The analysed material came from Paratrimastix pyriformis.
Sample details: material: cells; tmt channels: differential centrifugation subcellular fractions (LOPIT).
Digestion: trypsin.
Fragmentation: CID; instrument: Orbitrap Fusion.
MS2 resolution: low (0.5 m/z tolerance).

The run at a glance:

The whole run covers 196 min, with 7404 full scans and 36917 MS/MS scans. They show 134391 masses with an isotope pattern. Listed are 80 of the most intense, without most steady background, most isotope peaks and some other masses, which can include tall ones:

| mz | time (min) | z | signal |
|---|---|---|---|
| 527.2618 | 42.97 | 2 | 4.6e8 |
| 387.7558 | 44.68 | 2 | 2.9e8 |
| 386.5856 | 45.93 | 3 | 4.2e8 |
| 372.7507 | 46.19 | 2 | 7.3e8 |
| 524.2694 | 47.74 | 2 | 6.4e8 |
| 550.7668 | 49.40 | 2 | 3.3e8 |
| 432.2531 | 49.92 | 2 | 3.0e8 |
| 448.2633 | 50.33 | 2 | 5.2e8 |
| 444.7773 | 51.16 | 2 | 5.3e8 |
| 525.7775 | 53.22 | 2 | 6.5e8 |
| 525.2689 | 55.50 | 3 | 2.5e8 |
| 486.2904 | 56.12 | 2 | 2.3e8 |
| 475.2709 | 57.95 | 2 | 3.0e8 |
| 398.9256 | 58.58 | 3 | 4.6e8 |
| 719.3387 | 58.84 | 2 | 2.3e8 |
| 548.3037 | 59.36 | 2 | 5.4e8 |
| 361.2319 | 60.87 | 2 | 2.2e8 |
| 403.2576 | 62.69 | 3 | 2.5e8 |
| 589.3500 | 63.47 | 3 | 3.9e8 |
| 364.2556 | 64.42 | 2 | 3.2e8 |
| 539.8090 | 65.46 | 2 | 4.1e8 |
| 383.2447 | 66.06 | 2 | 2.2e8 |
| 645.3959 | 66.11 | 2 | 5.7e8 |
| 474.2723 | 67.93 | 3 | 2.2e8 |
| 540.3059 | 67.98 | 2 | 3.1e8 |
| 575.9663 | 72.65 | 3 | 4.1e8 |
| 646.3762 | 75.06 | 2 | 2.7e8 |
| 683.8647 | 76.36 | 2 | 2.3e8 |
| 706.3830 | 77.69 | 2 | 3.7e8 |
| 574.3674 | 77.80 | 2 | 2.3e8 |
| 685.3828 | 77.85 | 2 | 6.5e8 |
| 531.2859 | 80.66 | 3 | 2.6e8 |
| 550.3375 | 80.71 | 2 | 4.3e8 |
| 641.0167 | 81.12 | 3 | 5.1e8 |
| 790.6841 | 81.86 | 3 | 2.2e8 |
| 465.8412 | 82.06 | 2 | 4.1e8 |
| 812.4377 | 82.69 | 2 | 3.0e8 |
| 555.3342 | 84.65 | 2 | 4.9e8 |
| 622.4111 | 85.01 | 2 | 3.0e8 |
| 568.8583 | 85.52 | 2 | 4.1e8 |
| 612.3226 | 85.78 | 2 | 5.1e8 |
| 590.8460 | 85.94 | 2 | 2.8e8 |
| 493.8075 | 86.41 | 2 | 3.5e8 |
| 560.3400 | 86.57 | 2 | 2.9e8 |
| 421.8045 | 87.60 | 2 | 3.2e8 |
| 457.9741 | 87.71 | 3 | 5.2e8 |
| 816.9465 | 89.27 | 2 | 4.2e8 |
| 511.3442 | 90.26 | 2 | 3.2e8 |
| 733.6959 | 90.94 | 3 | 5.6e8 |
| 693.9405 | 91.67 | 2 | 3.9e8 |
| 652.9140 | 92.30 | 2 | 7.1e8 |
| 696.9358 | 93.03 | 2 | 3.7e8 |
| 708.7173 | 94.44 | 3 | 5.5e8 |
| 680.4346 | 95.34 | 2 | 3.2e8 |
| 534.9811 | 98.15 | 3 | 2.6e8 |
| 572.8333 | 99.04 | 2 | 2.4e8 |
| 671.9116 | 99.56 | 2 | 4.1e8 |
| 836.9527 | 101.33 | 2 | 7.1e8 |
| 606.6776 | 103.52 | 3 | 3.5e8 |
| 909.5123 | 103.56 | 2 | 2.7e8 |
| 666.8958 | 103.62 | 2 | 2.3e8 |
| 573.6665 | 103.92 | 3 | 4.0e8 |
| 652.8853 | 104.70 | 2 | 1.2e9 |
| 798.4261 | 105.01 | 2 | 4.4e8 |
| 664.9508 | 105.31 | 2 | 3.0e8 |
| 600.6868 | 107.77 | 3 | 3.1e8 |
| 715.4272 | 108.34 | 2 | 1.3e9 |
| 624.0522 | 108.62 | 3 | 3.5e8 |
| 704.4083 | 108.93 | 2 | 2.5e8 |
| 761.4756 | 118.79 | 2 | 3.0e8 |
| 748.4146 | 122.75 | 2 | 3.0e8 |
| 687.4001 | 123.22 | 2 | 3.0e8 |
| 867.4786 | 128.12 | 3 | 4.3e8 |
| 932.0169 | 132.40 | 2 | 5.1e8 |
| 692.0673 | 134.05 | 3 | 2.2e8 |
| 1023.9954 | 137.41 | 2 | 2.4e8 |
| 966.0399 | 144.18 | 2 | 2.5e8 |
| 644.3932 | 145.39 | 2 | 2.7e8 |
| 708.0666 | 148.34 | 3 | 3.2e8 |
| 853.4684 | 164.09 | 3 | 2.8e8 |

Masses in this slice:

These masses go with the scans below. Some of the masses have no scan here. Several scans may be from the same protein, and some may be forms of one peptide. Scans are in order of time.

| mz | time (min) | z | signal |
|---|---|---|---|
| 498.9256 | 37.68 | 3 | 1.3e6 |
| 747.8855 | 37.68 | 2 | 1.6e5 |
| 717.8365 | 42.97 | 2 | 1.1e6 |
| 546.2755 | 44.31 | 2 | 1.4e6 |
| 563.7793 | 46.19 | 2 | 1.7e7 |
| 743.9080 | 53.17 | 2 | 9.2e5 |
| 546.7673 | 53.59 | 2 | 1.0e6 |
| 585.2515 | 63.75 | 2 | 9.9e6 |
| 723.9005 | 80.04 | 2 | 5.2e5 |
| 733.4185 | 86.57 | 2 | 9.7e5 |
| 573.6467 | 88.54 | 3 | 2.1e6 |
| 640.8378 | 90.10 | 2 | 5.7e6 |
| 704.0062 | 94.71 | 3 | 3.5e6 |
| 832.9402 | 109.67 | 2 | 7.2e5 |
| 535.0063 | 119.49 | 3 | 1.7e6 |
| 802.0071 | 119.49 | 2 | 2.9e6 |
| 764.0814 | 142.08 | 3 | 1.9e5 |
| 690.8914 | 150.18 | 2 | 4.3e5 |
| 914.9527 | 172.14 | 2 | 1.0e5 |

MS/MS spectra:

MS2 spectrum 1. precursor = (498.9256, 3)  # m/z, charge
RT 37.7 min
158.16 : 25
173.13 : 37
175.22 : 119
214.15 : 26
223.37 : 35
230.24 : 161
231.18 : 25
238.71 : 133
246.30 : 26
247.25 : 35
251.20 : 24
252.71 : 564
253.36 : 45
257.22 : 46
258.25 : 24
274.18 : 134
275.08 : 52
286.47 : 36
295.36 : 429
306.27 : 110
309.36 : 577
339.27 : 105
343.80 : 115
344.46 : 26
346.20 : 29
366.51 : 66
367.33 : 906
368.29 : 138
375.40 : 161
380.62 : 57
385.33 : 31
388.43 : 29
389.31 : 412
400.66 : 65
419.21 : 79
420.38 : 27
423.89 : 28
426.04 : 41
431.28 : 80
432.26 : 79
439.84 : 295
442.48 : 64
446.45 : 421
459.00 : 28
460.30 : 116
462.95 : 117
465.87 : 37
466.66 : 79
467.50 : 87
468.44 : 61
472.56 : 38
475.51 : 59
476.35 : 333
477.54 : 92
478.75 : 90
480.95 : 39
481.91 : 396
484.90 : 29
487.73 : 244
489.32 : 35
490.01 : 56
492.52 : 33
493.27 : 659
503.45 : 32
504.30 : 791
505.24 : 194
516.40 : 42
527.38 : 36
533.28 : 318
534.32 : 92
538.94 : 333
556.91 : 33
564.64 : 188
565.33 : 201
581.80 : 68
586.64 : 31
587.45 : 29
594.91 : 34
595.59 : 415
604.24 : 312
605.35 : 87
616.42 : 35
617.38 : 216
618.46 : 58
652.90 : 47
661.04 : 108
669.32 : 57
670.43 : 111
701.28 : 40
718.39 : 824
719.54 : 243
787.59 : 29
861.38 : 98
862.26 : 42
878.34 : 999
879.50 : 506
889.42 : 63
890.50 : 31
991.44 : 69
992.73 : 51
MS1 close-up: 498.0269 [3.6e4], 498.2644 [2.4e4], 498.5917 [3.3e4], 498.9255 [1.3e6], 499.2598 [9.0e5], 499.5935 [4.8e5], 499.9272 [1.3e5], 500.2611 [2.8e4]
Assigned peaks: [(175.22, "y1"), (306.27, "y2"), (419.21, "y3"), (533.28, "y4"), (604.24, "y5"), (718.39, "y6"), (878.34, "y7"), (439.84, "y7++"), (991.44, "y8"), (564.64, "y9++"), (367.33, "b1"), (504.30, "b2"), (252.71, "b2++"), (617.38, "b3"), (309.36, "b3++"), (389.31, "b4++"), (446.45, "b5++"), (481.91, "b6++"), (538.94, "b7++"), (595.59, "b8++"), (661.04, "b9++"), (861.38, "y7-NH3"), (339.27, "a1"), (476.35, "a2"), (493.27, "precursor-H2O+++"), (368.29, "b1 M+1"), (420.38, "y3 M+1"), (505.24, "b2 M+1"), (534.32, "y4 M+1"), (605.35, "y5 M+1"), (618.46, "b3 M+1"), (719.54, "y6 M+1"), (862.26, "y7-NH3 M+1"), (879.50, "y7 M+1")]
Best match: (+229.16)-HHIC(+57.02)NANLMR
Probability: 99%
From: Deoxyhypusine synthase (PAPYR_7741, A0ABQ8UEW5)

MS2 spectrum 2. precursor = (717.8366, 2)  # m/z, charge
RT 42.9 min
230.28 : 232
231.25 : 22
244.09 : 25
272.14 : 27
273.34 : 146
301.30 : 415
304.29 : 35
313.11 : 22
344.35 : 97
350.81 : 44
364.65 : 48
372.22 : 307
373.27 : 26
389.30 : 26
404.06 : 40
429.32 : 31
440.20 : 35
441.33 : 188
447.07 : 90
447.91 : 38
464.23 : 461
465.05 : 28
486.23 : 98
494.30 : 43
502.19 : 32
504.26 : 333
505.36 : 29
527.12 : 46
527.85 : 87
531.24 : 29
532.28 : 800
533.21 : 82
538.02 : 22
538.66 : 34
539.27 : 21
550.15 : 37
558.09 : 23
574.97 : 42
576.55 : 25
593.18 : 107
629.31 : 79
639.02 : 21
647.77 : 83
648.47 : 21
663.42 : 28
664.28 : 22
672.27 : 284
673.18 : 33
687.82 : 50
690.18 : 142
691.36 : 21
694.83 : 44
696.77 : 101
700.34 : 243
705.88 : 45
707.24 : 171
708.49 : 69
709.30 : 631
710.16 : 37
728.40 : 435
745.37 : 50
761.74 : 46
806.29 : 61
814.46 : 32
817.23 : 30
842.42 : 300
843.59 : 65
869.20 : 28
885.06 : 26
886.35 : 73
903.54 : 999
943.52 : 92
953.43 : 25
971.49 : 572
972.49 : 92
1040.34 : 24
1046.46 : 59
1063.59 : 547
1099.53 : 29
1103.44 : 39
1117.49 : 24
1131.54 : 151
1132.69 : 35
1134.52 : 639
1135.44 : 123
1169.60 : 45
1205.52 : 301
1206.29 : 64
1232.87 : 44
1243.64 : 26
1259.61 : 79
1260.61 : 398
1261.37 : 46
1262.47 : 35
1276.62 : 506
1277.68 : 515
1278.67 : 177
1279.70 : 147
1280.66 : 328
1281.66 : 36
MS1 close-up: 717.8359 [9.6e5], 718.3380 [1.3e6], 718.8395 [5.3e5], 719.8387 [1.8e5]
Assigned peaks: [(304.29, "y2"), (464.23, "y3"), (593.18, "y4"), (707.24, "y5"), (806.29, "y6"), (903.54, "y7"), (1063.59, "y8"), (1134.52, "y9"), (301.30, "b1"), (372.22, "b2"), (532.28, "b3"), (629.31, "b4"), (728.40, "b5"), (842.42, "b6"), (971.49, "b7"), (1131.54, "b8"), (1260.61, "b9"), (690.18, "y5-NH3"), (886.35, "y7-NH3"), (1046.46, "y8-NH3"), (1117.49, "y9-NH3"), (953.43, "b7-H2O"), (1243.64, "b9-NH3"), (273.34, "a1"), (344.35, "a2"), (504.26, "a3"), (814.46, "a6"), (943.52, "a7"), (373.27, "b2 M+1"), (465.05, "y3 M+1"), (533.21, "b3 M+1"), (691.36, "y5-NH3 M+1"), (843.59, "b6 M+1"), (972.49, "b7 M+1"), (1132.69, "b8 M+1"), (1135.44, "y9 M+1")]
Best match: (+229.16)-AAC(+57.02)PVNEC(+57.02)ER
Probability: 99%
From: Uncharacterized protein (PAPYR_7666, A0ABQ8UCC8)

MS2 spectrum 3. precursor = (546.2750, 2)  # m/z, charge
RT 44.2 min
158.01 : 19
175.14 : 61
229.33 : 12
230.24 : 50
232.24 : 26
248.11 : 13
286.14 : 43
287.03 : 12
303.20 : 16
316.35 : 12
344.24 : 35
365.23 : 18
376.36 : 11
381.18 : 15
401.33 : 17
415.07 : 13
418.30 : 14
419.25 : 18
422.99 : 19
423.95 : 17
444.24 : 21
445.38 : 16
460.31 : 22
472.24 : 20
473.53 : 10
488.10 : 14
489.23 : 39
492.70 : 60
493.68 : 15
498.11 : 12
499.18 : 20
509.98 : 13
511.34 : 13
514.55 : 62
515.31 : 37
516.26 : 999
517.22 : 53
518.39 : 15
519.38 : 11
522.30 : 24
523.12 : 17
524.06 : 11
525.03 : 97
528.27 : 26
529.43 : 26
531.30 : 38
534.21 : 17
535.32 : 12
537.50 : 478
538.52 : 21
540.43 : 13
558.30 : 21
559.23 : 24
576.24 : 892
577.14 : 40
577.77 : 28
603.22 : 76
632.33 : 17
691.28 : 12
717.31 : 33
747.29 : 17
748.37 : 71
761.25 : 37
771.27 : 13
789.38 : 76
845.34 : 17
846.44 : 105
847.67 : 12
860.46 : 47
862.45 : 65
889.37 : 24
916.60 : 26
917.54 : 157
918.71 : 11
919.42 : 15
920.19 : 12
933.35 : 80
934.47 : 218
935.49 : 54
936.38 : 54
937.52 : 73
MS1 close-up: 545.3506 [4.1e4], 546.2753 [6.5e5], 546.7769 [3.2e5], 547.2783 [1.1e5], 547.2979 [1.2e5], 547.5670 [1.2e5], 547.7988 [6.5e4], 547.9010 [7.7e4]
Assigned peaks: [(175.14, "y1"), (489.23, "y4"), (576.24, "y5"), (748.37, "y7"), (344.24, "b1"), (516.26, "b3"), (603.22, "b4"), (789.38, "b5"), (846.44, "b6"), (917.54, "b7"), (286.14, "y3-NH3"), (472.24, "y4-NH3"), (558.30, "y5-H2O"), (559.23, "y5-NH3"), (499.18, "b3-NH3"), (537.50, "precursor-H2O++"), (517.22, "b3 M+1"), (577.14, "y5 M+1"), (918.71, "b7 M+1")]
Best match: (+229.16)-NGDSWGAR
Probability: 99%
From: Nucleolar and coiled-body phosphoprotein 1 (PAPYR_858, A0ABQ8USZ7)

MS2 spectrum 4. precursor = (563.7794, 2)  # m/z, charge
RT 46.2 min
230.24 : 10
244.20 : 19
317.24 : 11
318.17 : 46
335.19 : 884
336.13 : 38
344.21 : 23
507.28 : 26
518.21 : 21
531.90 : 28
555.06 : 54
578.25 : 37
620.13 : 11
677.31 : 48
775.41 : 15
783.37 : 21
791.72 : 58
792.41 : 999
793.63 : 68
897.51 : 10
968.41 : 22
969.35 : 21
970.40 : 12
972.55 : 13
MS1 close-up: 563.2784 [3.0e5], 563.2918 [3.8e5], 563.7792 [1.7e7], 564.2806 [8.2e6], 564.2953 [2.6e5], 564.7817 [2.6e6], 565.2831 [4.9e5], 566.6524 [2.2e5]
Assigned peaks: [(335.19, "y2"), (783.37, "y6"), (344.21, "b1"), (507.28, "b2"), (578.25, "b3"), (677.31, "b4"), (792.41, "b5"), (318.17, "y2-NH3"), (775.41, "b5-NH3")]
Best match: (+229.16)-NYAVDC(+57.02)R
Probability: 99%
From: Phosphatidylserine synthase (PAPYR_789, A0ABQ8UYB4)

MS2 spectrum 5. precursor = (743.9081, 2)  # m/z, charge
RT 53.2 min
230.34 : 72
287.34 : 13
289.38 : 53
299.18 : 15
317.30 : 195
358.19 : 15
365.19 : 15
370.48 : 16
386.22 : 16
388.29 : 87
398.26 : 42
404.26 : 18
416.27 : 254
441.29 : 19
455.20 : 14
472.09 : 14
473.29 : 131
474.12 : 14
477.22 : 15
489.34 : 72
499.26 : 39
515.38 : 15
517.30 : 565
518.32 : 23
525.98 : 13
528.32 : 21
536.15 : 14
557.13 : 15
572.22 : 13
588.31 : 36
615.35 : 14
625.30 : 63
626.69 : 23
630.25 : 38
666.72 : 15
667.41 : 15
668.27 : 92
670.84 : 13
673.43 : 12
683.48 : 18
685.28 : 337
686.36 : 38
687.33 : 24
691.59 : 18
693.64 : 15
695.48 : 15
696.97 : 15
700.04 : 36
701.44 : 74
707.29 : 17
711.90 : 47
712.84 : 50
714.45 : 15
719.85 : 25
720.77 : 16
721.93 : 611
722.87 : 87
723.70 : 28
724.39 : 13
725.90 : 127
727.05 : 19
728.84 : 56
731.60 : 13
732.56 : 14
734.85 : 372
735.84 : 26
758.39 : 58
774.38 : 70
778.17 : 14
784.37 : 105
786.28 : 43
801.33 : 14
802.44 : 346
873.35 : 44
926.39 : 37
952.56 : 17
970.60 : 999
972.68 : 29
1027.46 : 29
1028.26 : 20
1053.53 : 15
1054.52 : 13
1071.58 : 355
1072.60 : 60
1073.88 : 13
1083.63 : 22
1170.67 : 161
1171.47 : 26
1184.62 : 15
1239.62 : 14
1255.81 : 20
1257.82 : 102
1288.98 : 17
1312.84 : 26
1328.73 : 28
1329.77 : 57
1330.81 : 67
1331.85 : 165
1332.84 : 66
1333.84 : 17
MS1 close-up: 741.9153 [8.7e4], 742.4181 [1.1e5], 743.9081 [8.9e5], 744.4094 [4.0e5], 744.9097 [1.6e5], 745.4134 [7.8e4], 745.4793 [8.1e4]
Assigned peaks: [(588.31, "y6"), (685.28, "y7"), (970.60, "y10"), (1071.58, "y11"), (1170.67, "y12"), (317.30, "b1"), (416.27, "b2"), (517.30, "b3"), (701.44, "b5"), (802.44, "b6"), (1083.63, "b9"), (1255.81, "b11"), (1312.84, "b12"), (473.29, "y5-H2O"), (668.27, "y7-NH3"), (398.26, "b2-H2O"), (499.26, "b3-H2O"), (784.37, "b6-H2O"), (289.38, "a1"), (388.29, "a2"), (489.34, "a3"), (734.85, "precursor-H2O++"), (474.12, "y5-H2O M+1"), (518.32, "b3 M+1"), (686.36, "y7 M+1"), (1072.60, "y11 M+1")]
Best match: (+229.16)-SVTPSTPPSTAGR
Probability: 99%
From: glucose-1-phosphate adenylyltransferase (PAPYR_8959, A0ABQ8U9J9)

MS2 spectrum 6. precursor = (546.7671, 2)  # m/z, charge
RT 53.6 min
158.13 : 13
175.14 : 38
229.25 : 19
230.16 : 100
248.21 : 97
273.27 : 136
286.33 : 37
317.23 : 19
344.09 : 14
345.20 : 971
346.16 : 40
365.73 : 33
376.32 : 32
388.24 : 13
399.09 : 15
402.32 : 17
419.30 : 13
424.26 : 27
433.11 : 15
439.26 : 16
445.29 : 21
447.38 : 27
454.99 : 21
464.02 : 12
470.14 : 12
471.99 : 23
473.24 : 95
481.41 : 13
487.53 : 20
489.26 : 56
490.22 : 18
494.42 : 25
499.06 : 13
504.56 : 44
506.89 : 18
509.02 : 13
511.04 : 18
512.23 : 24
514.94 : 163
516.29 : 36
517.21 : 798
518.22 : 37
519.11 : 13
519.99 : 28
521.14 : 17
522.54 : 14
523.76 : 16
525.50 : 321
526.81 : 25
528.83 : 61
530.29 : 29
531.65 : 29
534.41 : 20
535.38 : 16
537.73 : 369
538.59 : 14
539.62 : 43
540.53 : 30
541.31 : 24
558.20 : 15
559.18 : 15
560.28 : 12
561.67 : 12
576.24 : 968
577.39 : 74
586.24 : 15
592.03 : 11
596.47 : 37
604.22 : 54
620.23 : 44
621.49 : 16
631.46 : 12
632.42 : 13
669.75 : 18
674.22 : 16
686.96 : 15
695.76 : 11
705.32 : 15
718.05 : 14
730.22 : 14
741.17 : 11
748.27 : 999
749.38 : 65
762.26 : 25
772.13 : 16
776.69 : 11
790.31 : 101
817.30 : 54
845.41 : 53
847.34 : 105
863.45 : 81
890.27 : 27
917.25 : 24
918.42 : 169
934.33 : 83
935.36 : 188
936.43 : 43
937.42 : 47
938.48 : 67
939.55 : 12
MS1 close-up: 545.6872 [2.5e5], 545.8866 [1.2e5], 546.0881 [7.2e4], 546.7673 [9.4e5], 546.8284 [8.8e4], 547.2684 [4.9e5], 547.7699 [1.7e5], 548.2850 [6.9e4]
Against scan 3, the neutral mass is about 0.98 Da heavier. The peaks in common include scan 3's y1, y5 and y7.
Assigned peaks: [(175.14, "y1"), (576.24, "y5"), (748.27, "y7"), (345.20, "b1"), (517.21, "b3"), (604.22, "b4"), (790.31, "b5"), (847.34, "b6"), (918.42, "b7"), (537.73, "precursor-H2O++"), (518.22, "b3 M+1"), (577.39, "y5 M+1"), (749.38, "y7 M+1")]
Best match: (+229.16)-N(+0.98)GDSWGAR
Probability: 99%
From: Nucleolar and coiled-body phosphoprotein 1 (PAPYR_858, A0ABQ8USZ7)

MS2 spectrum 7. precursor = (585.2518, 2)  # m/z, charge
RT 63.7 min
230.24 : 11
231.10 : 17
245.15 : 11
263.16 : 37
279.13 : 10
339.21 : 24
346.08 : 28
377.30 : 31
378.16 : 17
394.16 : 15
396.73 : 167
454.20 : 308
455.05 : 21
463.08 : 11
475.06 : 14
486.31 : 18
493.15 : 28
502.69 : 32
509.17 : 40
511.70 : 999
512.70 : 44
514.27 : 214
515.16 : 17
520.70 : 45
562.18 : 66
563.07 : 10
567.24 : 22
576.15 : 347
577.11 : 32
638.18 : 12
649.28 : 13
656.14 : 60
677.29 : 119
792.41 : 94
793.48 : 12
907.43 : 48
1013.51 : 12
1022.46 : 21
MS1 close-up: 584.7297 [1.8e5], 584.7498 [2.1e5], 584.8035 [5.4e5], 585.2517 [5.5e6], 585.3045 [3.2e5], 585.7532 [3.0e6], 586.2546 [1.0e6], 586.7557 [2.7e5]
Assigned peaks: [(263.16, "y2"), (493.15, "y4"), (656.14, "y5"), (377.30, "b1"), (514.27, "b2"), (677.29, "b3"), (792.41, "b4"), (396.73, "b4++"), (907.43, "b5"), (454.20, "b5++"), (1022.46, "b6"), (511.70, "b6++"), (486.31, "a2"), (576.15, "precursor-H2O++"), (515.16, "b2 M+1"), (793.48, "b4 M+1")]
Best match: (+229.16)-FHYDDDE
Probability: 99%
From: Nucleolar and coiled-body phosphoprotein 1 (PAPYR_858, A0ABQ8USZ7)

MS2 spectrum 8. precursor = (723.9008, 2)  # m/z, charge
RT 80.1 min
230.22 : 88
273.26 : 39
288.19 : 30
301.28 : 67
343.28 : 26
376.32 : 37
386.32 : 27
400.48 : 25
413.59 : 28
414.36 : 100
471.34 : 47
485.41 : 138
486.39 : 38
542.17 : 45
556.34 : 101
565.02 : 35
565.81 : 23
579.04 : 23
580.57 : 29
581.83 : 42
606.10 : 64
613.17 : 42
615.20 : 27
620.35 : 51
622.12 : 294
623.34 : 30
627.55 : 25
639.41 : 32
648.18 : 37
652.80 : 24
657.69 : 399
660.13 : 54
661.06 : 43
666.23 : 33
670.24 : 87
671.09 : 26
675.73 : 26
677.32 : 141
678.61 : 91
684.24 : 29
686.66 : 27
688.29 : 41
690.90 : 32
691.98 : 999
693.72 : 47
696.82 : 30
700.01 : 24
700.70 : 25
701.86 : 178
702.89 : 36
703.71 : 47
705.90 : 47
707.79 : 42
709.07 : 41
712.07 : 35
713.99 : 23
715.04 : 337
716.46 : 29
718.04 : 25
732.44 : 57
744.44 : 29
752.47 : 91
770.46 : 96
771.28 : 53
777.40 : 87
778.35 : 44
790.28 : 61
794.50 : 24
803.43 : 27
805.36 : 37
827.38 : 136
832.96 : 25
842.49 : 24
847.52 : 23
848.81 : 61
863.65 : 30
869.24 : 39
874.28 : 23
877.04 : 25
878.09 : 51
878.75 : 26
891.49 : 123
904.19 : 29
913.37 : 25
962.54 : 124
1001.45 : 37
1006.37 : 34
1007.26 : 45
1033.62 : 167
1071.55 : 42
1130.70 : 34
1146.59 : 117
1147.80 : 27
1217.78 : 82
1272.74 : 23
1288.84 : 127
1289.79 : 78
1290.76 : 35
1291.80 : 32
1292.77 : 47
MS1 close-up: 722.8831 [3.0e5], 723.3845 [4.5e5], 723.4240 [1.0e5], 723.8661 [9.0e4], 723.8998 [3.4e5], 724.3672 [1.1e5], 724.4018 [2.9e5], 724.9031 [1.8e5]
Assigned peaks: [(620.35, "y5"), (677.32, "y6"), (891.49, "y8"), (962.54, "y9"), (1033.62, "y10"), (1146.59, "y11"), (301.28, "b1"), (414.36, "b2"), (485.41, "b3"), (556.34, "b4"), (657.69, "b5"), (770.46, "b6"), (1272.74, "b11"), (639.41, "b5-H2O"), (752.47, "b6-H2O"), (273.26, "a1"), (386.32, "a2"), (715.04, "precursor-H2O++"), (486.39, "b3 M+1"), (771.28, "b6 M+1")]
Best match: (+229.16)-ALAATLGPC(+57.02)TSR
Probability: 99%
From: Phosphatidylserine synthase (PAPYR_789, A0ABQ8UYB4)

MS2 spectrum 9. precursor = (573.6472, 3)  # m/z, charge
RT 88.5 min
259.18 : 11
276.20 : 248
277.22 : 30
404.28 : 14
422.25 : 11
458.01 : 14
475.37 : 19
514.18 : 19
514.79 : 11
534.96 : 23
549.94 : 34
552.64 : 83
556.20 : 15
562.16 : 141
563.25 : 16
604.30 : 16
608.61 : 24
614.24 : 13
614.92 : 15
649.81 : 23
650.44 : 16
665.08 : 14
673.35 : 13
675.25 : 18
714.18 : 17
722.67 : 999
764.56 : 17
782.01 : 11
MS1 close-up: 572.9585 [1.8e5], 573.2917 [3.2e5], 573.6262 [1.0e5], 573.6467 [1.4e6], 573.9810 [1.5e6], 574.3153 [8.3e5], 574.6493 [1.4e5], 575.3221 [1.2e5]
Assigned peaks: [(276.20, "y2"), (534.96, "b7++"), (722.67, "b10++")]
Best match: (+229.16)-VRPEEVEFLDTR
Probability: 90%
From: Nucleolar and coiled-body phosphoprotein 1 (PAPYR_858, A0ABQ8USZ7)

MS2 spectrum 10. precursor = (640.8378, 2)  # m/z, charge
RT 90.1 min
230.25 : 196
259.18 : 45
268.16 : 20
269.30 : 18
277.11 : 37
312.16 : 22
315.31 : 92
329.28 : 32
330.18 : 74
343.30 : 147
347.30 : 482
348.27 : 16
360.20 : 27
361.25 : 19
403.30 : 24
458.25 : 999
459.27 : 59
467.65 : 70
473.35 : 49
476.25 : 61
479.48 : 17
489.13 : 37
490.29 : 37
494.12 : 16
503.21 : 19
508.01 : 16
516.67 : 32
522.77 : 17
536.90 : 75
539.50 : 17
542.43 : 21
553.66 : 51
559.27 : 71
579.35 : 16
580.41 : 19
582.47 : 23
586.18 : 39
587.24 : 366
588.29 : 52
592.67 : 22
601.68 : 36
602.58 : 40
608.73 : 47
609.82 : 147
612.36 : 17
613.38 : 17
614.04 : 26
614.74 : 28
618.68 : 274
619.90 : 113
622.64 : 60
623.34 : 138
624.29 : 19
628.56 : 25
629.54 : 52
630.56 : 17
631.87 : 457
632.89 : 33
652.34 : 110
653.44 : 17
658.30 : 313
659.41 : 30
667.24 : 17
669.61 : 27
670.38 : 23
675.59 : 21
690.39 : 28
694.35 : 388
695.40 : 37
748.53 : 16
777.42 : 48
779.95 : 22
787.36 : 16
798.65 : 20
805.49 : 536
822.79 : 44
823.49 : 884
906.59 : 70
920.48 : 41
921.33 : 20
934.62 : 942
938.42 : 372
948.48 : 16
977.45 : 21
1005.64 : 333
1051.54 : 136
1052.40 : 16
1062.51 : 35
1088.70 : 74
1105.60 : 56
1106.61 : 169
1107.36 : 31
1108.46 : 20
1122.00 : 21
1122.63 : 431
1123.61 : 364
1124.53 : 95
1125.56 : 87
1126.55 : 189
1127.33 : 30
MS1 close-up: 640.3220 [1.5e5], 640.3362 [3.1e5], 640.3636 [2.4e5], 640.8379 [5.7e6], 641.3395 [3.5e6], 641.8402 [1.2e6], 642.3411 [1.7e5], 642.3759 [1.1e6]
Assigned peaks: [(347.30, "y3"), (476.25, "y4"), (623.34, "y5"), (312.16, "y5++"), (694.35, "y6"), (823.49, "y7"), (938.42, "y8"), (343.30, "b1"), (458.25, "b2"), (587.24, "b3"), (658.30, "b4"), (805.49, "b5"), (934.62, "b6"), (1005.64, "b7"), (1106.61, "b8"), (259.18, "y2-NH3"), (329.28, "y3-H2O"), (330.18, "y3-NH3"), (920.48, "y8-H2O"), (315.31, "a1"), (631.87, "precursor-H2O++"), (588.29, "b3 M+1"), (624.29, "y5 M+1"), (659.41, "b4 M+1"), (695.40, "y6 M+1"), (921.33, "y8-H2O M+1")]
Best match: (+229.16)-LDEAFEATR
Probability: 99%
From: CN hydrolase domain-containing protein (PAPYR_8887, A0ABQ8U9Q8)

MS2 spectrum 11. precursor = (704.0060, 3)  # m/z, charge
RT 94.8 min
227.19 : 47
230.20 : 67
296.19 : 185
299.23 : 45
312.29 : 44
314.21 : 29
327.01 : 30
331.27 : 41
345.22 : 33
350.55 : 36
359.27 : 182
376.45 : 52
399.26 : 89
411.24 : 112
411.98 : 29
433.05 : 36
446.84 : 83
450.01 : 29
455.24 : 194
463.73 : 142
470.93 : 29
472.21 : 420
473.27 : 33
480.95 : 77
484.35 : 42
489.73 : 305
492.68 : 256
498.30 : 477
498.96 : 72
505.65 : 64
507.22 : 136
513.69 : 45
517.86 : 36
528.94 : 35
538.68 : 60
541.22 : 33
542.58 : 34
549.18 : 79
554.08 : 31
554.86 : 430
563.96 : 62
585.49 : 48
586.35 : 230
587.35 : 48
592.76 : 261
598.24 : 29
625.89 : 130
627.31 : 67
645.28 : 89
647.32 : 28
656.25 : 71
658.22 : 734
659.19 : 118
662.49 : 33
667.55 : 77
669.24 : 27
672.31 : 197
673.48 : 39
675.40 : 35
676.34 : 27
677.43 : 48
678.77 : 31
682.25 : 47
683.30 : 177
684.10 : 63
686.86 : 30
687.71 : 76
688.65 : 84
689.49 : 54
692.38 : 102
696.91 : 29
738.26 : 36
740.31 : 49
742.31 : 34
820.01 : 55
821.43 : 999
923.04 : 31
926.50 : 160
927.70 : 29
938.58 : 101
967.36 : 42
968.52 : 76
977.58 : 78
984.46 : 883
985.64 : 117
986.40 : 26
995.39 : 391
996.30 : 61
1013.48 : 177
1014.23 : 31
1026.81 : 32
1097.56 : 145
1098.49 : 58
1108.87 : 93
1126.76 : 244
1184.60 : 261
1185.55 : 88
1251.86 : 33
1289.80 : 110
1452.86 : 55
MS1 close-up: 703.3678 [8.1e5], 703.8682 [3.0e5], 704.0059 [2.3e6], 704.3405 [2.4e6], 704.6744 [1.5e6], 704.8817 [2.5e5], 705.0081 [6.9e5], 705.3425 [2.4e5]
Assigned peaks: [(312.29, "y2"), (472.21, "y3"), (658.22, "y4"), (821.43, "y5"), (411.24, "y5++"), (984.46, "y6"), (492.68, "y6++"), (1097.56, "y7"), (1184.60, "y8"), (592.76, "y8++"), (359.27, "b1"), (586.35, "b3"), (399.26, "b5++"), (926.50, "b6"), (463.73, "b6++"), (1013.48, "b7"), (507.22, "b7++"), (1126.76, "b8"), (563.96, "b8++"), (1289.80, "b9"), (645.28, "b9++"), (1452.86, "b10"), (968.52, "b13++"), (455.24, "y3-NH3"), (683.30, "b4-NH3"), (498.30, "b7-H2O++"), (554.86, "b8-H2O++"), (331.27, "a1"), (473.27, "y3 M+1"), (587.35, "b3 M+1"), (659.19, "y4 M+1"), (684.10, "b4-NH3 M+1"), (927.70, "b6 M+1"), (985.64, "y6 M+1"), (1098.49, "y7 M+1"), (1185.55, "y8 M+1")]
Best match: (+229.16)-EINNPESIYYWC(+57.02)HR
Probability: 99%
From: Deoxyhypusine synthase (PAPYR_7741, A0ABQ8UEW5)

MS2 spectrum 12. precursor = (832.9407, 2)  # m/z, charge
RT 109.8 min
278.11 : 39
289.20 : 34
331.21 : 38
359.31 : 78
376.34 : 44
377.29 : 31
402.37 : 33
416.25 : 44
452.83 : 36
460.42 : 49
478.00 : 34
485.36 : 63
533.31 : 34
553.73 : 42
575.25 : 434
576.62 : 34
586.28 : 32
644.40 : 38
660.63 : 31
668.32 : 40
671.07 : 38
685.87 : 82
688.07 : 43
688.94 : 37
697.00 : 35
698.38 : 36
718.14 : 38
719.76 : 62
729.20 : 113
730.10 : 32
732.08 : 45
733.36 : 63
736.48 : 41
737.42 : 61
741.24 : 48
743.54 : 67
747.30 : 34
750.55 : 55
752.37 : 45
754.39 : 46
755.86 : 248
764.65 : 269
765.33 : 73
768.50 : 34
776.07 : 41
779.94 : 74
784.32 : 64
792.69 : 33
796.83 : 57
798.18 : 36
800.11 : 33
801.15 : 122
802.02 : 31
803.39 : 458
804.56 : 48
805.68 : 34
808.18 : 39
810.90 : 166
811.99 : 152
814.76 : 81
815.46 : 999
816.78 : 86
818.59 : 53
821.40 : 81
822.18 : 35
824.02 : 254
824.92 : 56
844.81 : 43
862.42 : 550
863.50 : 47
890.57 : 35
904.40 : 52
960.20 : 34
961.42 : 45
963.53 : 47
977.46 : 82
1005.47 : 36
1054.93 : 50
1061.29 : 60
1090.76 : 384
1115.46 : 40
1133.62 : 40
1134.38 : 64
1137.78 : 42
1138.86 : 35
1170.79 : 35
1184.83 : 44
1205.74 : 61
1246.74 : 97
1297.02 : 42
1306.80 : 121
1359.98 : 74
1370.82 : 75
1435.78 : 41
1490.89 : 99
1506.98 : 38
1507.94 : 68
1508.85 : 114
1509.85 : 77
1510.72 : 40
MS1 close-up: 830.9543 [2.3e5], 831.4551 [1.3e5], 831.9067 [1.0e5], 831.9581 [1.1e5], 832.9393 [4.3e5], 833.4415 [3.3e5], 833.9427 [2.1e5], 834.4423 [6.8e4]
Assigned peaks: [(862.42, "y7"), (977.46, "y8"), (1090.76, "y9"), (1205.74, "y10"), (1306.80, "y11"), (359.31, "b1"), (460.42, "b2"), (575.25, "b3"), (803.39, "b5"), (904.40, "b6"), (1005.47, "b7"), (1133.62, "b8"), (1246.74, "b9"), (1359.98, "b10"), (1490.89, "b11"), (289.20, "y2-NH3"), (402.37, "y3-NH3"), (743.54, "y6-H2O"), (331.21, "a1"), (824.02, "precursor-H2O++"), (804.56, "b5 M+1"), (863.50, "y7 M+1")]
Best match: (+229.16)-ETDLDTTQLLMR
Probability: 99%
From: Desumoylating isopeptidase 1 (PAPYR_4637, A0ABQ8UJD4)

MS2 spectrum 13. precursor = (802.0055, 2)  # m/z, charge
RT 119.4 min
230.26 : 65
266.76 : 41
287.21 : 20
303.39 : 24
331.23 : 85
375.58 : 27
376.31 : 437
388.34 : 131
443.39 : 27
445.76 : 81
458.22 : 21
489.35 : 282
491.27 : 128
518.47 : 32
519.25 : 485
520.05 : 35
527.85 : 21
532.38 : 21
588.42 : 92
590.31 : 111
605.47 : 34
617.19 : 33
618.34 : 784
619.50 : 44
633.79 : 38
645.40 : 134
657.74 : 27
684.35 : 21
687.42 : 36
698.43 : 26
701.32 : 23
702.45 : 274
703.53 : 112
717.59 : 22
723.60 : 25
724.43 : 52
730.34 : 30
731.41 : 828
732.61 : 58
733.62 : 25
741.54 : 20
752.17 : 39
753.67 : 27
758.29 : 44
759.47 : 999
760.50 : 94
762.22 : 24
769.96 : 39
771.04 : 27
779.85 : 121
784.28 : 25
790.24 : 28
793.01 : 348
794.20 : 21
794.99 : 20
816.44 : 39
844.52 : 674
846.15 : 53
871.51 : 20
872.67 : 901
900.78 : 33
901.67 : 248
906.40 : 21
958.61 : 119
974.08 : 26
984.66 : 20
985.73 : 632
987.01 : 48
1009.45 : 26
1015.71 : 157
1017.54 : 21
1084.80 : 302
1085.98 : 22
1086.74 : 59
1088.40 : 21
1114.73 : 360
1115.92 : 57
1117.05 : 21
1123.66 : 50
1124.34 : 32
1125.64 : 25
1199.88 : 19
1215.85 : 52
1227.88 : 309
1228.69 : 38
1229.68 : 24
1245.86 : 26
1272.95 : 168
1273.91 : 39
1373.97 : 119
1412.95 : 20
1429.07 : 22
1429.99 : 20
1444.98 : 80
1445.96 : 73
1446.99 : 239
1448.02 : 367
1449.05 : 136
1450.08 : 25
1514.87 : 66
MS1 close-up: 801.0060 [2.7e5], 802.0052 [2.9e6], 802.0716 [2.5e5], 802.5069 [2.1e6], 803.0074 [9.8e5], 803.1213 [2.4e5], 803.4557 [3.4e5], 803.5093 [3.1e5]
Assigned peaks: [(376.31, "y1"), (489.35, "y2"), (588.42, "y3"), (645.40, "y4"), (702.45, "y5"), (759.47, "y6"), (872.67, "y7"), (985.73, "y8"), (1084.80, "y9"), (1215.85, "y10"), (1272.95, "y11"), (331.23, "b1"), (388.34, "b2"), (519.25, "b3"), (618.34, "b4"), (731.41, "b5"), (844.52, "b6"), (901.67, "b7"), (958.61, "b8"), (1015.71, "b9"), (1114.73, "b10"), (1227.88, "b11"), (741.54, "y6-H2O"), (303.39, "a1"), (491.27, "a3"), (590.31, "a4"), (1086.74, "a10"), (793.01, "precursor-H2O++"), (619.50, "b4 M+1"), (732.61, "b5 M+1"), (760.50, "y6 M+1"), (1085.98, "y9 M+1"), (1115.92, "b10 M+1"), (1228.69, "b11 M+1"), (1273.91, "y11 M+1")]
Best match: (+229.16)-TGMVILGGGVIK(+229.16)
Probability: 99%
From: Deoxyhypusine synthase (PAPYR_7741, A0ABQ8UEW5)

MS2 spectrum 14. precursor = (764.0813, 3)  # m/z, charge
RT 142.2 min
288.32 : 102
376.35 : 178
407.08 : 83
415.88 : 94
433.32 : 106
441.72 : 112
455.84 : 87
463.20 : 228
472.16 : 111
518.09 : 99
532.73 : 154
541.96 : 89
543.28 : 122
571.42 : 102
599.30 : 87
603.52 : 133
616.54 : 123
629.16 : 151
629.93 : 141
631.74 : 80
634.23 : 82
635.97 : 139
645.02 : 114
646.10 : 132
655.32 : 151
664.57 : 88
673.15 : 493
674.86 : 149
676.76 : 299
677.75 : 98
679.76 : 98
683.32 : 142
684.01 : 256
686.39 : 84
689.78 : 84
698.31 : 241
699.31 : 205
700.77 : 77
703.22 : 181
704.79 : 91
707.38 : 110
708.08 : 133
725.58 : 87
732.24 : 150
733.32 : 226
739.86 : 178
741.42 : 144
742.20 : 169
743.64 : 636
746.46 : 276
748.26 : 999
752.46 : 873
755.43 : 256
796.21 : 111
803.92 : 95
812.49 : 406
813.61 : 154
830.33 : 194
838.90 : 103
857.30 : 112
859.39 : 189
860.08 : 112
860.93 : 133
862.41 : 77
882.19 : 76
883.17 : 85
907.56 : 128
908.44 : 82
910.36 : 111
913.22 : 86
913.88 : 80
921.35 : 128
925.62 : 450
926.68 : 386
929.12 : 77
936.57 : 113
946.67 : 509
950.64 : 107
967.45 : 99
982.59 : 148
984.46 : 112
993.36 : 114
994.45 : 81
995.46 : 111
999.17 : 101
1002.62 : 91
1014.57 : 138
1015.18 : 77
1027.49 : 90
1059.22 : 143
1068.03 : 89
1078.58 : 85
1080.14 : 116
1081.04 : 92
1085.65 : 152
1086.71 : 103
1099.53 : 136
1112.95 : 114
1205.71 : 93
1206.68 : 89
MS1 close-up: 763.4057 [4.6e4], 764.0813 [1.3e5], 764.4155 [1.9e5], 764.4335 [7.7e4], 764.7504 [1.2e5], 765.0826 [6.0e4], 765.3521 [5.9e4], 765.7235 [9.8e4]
Assigned peaks: [(288.32, "y2"), (616.54, "y5"), (703.22, "y6"), (859.39, "y8"), (946.67, "y9"), (1205.71, "y12"), (603.52, "y12++"), (683.32, "y13++"), (739.86, "y14++"), (472.16, "b2"), (571.42, "b3"), (812.49, "b6"), (925.62, "b7"), (1085.65, "b8"), (673.15, "b11++"), (907.56, "b7-H2O"), (813.61, "b6 M+1"), (908.44, "b7-H2O M+1"), (1086.71, "b8 M+1"), (1206.68, "y12 M+1")]
Best match: (+229.16)-IEVGALLC(+57.02)N(+0.98)GSSVGSNTLLR
Probability: 95%
From: glucose-1-phosphate adenylyltransferase (PAPYR_8959, A0ABQ8U9J9)

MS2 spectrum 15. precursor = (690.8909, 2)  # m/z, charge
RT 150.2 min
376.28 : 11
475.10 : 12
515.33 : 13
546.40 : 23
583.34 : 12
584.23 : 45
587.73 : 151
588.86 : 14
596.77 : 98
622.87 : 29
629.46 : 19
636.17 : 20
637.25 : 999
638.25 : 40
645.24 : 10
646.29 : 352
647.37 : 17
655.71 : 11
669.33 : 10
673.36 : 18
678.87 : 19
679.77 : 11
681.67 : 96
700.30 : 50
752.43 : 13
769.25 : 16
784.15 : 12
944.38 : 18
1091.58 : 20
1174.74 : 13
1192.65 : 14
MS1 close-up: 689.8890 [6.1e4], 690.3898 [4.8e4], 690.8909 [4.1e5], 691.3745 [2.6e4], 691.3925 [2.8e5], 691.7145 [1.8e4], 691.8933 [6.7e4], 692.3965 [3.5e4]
Assigned peaks: [(584.23, "y5"), (700.30, "b5"), (1091.58, "b8")]
Best match: (+229.16)-TLANAPFFTVA
Probability: 90%
From: CN hydrolase domain-containing protein (PAPYR_8887, A0ABQ8U9Q8)

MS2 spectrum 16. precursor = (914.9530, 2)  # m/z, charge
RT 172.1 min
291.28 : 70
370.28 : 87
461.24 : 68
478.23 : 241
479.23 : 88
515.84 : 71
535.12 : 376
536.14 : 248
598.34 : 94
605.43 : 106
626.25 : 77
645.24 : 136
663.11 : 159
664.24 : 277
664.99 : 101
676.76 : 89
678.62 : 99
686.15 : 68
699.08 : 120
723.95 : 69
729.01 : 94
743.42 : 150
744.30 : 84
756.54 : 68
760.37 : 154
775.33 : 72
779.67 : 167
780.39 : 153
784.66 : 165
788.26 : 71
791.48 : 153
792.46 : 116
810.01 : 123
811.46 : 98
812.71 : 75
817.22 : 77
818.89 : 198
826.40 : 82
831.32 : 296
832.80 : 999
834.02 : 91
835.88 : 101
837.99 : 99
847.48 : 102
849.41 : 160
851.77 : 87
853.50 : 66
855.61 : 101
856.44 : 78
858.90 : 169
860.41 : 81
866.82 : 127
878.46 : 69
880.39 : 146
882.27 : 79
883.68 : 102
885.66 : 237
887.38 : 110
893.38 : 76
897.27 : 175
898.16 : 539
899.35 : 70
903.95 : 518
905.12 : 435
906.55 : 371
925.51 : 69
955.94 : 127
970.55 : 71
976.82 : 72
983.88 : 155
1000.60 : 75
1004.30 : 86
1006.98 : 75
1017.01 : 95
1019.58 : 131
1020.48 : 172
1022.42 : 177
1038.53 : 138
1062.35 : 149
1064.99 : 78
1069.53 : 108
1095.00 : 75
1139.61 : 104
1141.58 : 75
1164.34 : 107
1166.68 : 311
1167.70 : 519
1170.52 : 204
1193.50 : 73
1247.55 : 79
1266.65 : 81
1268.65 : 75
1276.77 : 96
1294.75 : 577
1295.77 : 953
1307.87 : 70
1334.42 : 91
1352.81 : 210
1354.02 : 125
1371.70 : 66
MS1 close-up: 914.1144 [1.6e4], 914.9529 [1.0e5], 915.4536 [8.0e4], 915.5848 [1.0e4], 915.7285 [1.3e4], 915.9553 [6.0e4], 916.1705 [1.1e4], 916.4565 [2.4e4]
Assigned peaks: [(478.23, "y4"), (535.12, "y5"), (925.51, "y8"), (1038.53, "y9"), (1167.70, "y10"), (1371.70, "y12"), (605.43, "b3"), (791.48, "b5"), (1019.58, "b7"), (1166.68, "b8"), (1294.75, "b9"), (461.24, "y4-NH3"), (1276.77, "b9-H2O"), (479.23, "y4 M+1")]
Best match: (+229.16)-LDFGEIDFQGPQSF
Probability: 99%
From: Uncharacterized protein (PAPYR_7329, A0ABQ8UD91)

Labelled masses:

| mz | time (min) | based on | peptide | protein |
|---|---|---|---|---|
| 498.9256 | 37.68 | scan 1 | (+229.16)-HHIC(+57.02)NANLMR | Deoxyhypusine synthase (A0ABQ8UEW5) |
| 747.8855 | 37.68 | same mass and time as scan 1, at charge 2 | (+229.16)-HHIC(+57.02)NANLMR | Deoxyhypusine synthase (A0ABQ8UEW5) |
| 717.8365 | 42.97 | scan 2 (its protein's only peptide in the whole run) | (+229.16)-AAC(+57.02)PVNEC(+57.02)ER | Uncharacterized protein (A0ABQ8UCC8) (rests on one peptide) |
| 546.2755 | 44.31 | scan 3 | (+229.16)-NGDSWGAR | Nucleolar and coiled-body phosphoprotein 1 (A0ABQ8USZ7) |
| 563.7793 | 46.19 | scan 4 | (+229.16)-NYAVDC(+57.02)R | Phosphatidylserine synthase (A0ABQ8UYB4) |
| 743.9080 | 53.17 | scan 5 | (+229.16)-SVTPSTPPSTAGR | glucose-1-phosphate adenylyltransferase (A0ABQ8U9J9) |
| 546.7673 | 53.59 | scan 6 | (+229.16)-N(+0.98)GDSWGAR | Nucleolar and coiled-body phosphoprotein 1 (A0ABQ8USZ7) |
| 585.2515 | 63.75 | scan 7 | (+229.16)-FHYDDDE | Nucleolar and coiled-body phosphoprotein 1 (A0ABQ8USZ7) |
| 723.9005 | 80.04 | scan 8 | (+229.16)-ALAATLGPC(+57.02)TSR | Phosphatidylserine synthase (A0ABQ8UYB4) |
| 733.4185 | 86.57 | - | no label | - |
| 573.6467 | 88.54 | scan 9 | (+229.16)-VRPEEVEFLDTR | Nucleolar and coiled-body phosphoprotein 1 (A0ABQ8USZ7) |
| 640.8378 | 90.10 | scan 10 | (+229.16)-LDEAFEATR | CN hydrolase domain-containing protein (A0ABQ8U9Q8) |
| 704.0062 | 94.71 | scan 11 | (+229.16)-EINNPESIYYWC(+57.02)HR | Deoxyhypusine synthase (A0ABQ8UEW5) |
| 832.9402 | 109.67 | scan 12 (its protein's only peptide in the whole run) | (+229.16)-ETDLDTTQLLMR | Desumoylating isopeptidase 1 (A0ABQ8UJD4) (rests on one peptide) |
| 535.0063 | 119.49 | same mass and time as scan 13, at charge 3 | (+229.16)-TGMVILGGGVIK(+229.16) | Deoxyhypusine synthase (A0ABQ8UEW5) |
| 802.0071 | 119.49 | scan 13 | (+229.16)-TGMVILGGGVIK(+229.16) | Deoxyhypusine synthase (A0ABQ8UEW5) |
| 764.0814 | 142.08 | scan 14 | (+229.16)-IEVGALLC(+57.02)N(+0.98)GSSVGSNTLLR | glucose-1-phosphate adenylyltransferase (A0ABQ8U9J9) |
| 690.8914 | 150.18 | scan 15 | (+229.16)-TLANAPFFTVA | CN hydrolase domain-containing protein (A0ABQ8U9Q8) |
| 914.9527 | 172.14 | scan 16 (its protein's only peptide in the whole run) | (+229.16)-LDFGEIDFQGPQSF | Uncharacterized protein (A0ABQ8UD91) (rests on one peptide) |

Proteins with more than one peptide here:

- Scans 1, 11 and 13: 3 peptides of Deoxyhypusine synthase (PAPYR_7741, A0ABQ8UEW5). These scans cover residues 191-204 and 254-275 of its 366 residues.
- Scans 3, 6, 7 and 9: 3 peptides of Nucleolar and coiled-body phosphoprotein 1 (PAPYR_858, A0ABQ8USZ7). These scans cover residues 84-95, 105-112 and 152-158 of its 158 residues.
- Scans 4 and 8: 2 peptides of Phosphatidylserine synthase (PAPYR_789, A0ABQ8UYB4). These scans cover residues 126-132 and 273-284 of its 488 residues.
- Scans 5 and 14: 2 peptides of glucose-1-phosphate adenylyltransferase (PAPYR_8959, A0ABQ8U9J9). These scans cover residues 372-391 and 452-464 of its 747 residues.
- Scans 10 and 15: 2 peptides of CN hydrolase domain-containing protein (PAPYR_8887, A0ABQ8U9Q8). These scans cover residues 302-310 and 560-570 of its 615 residues.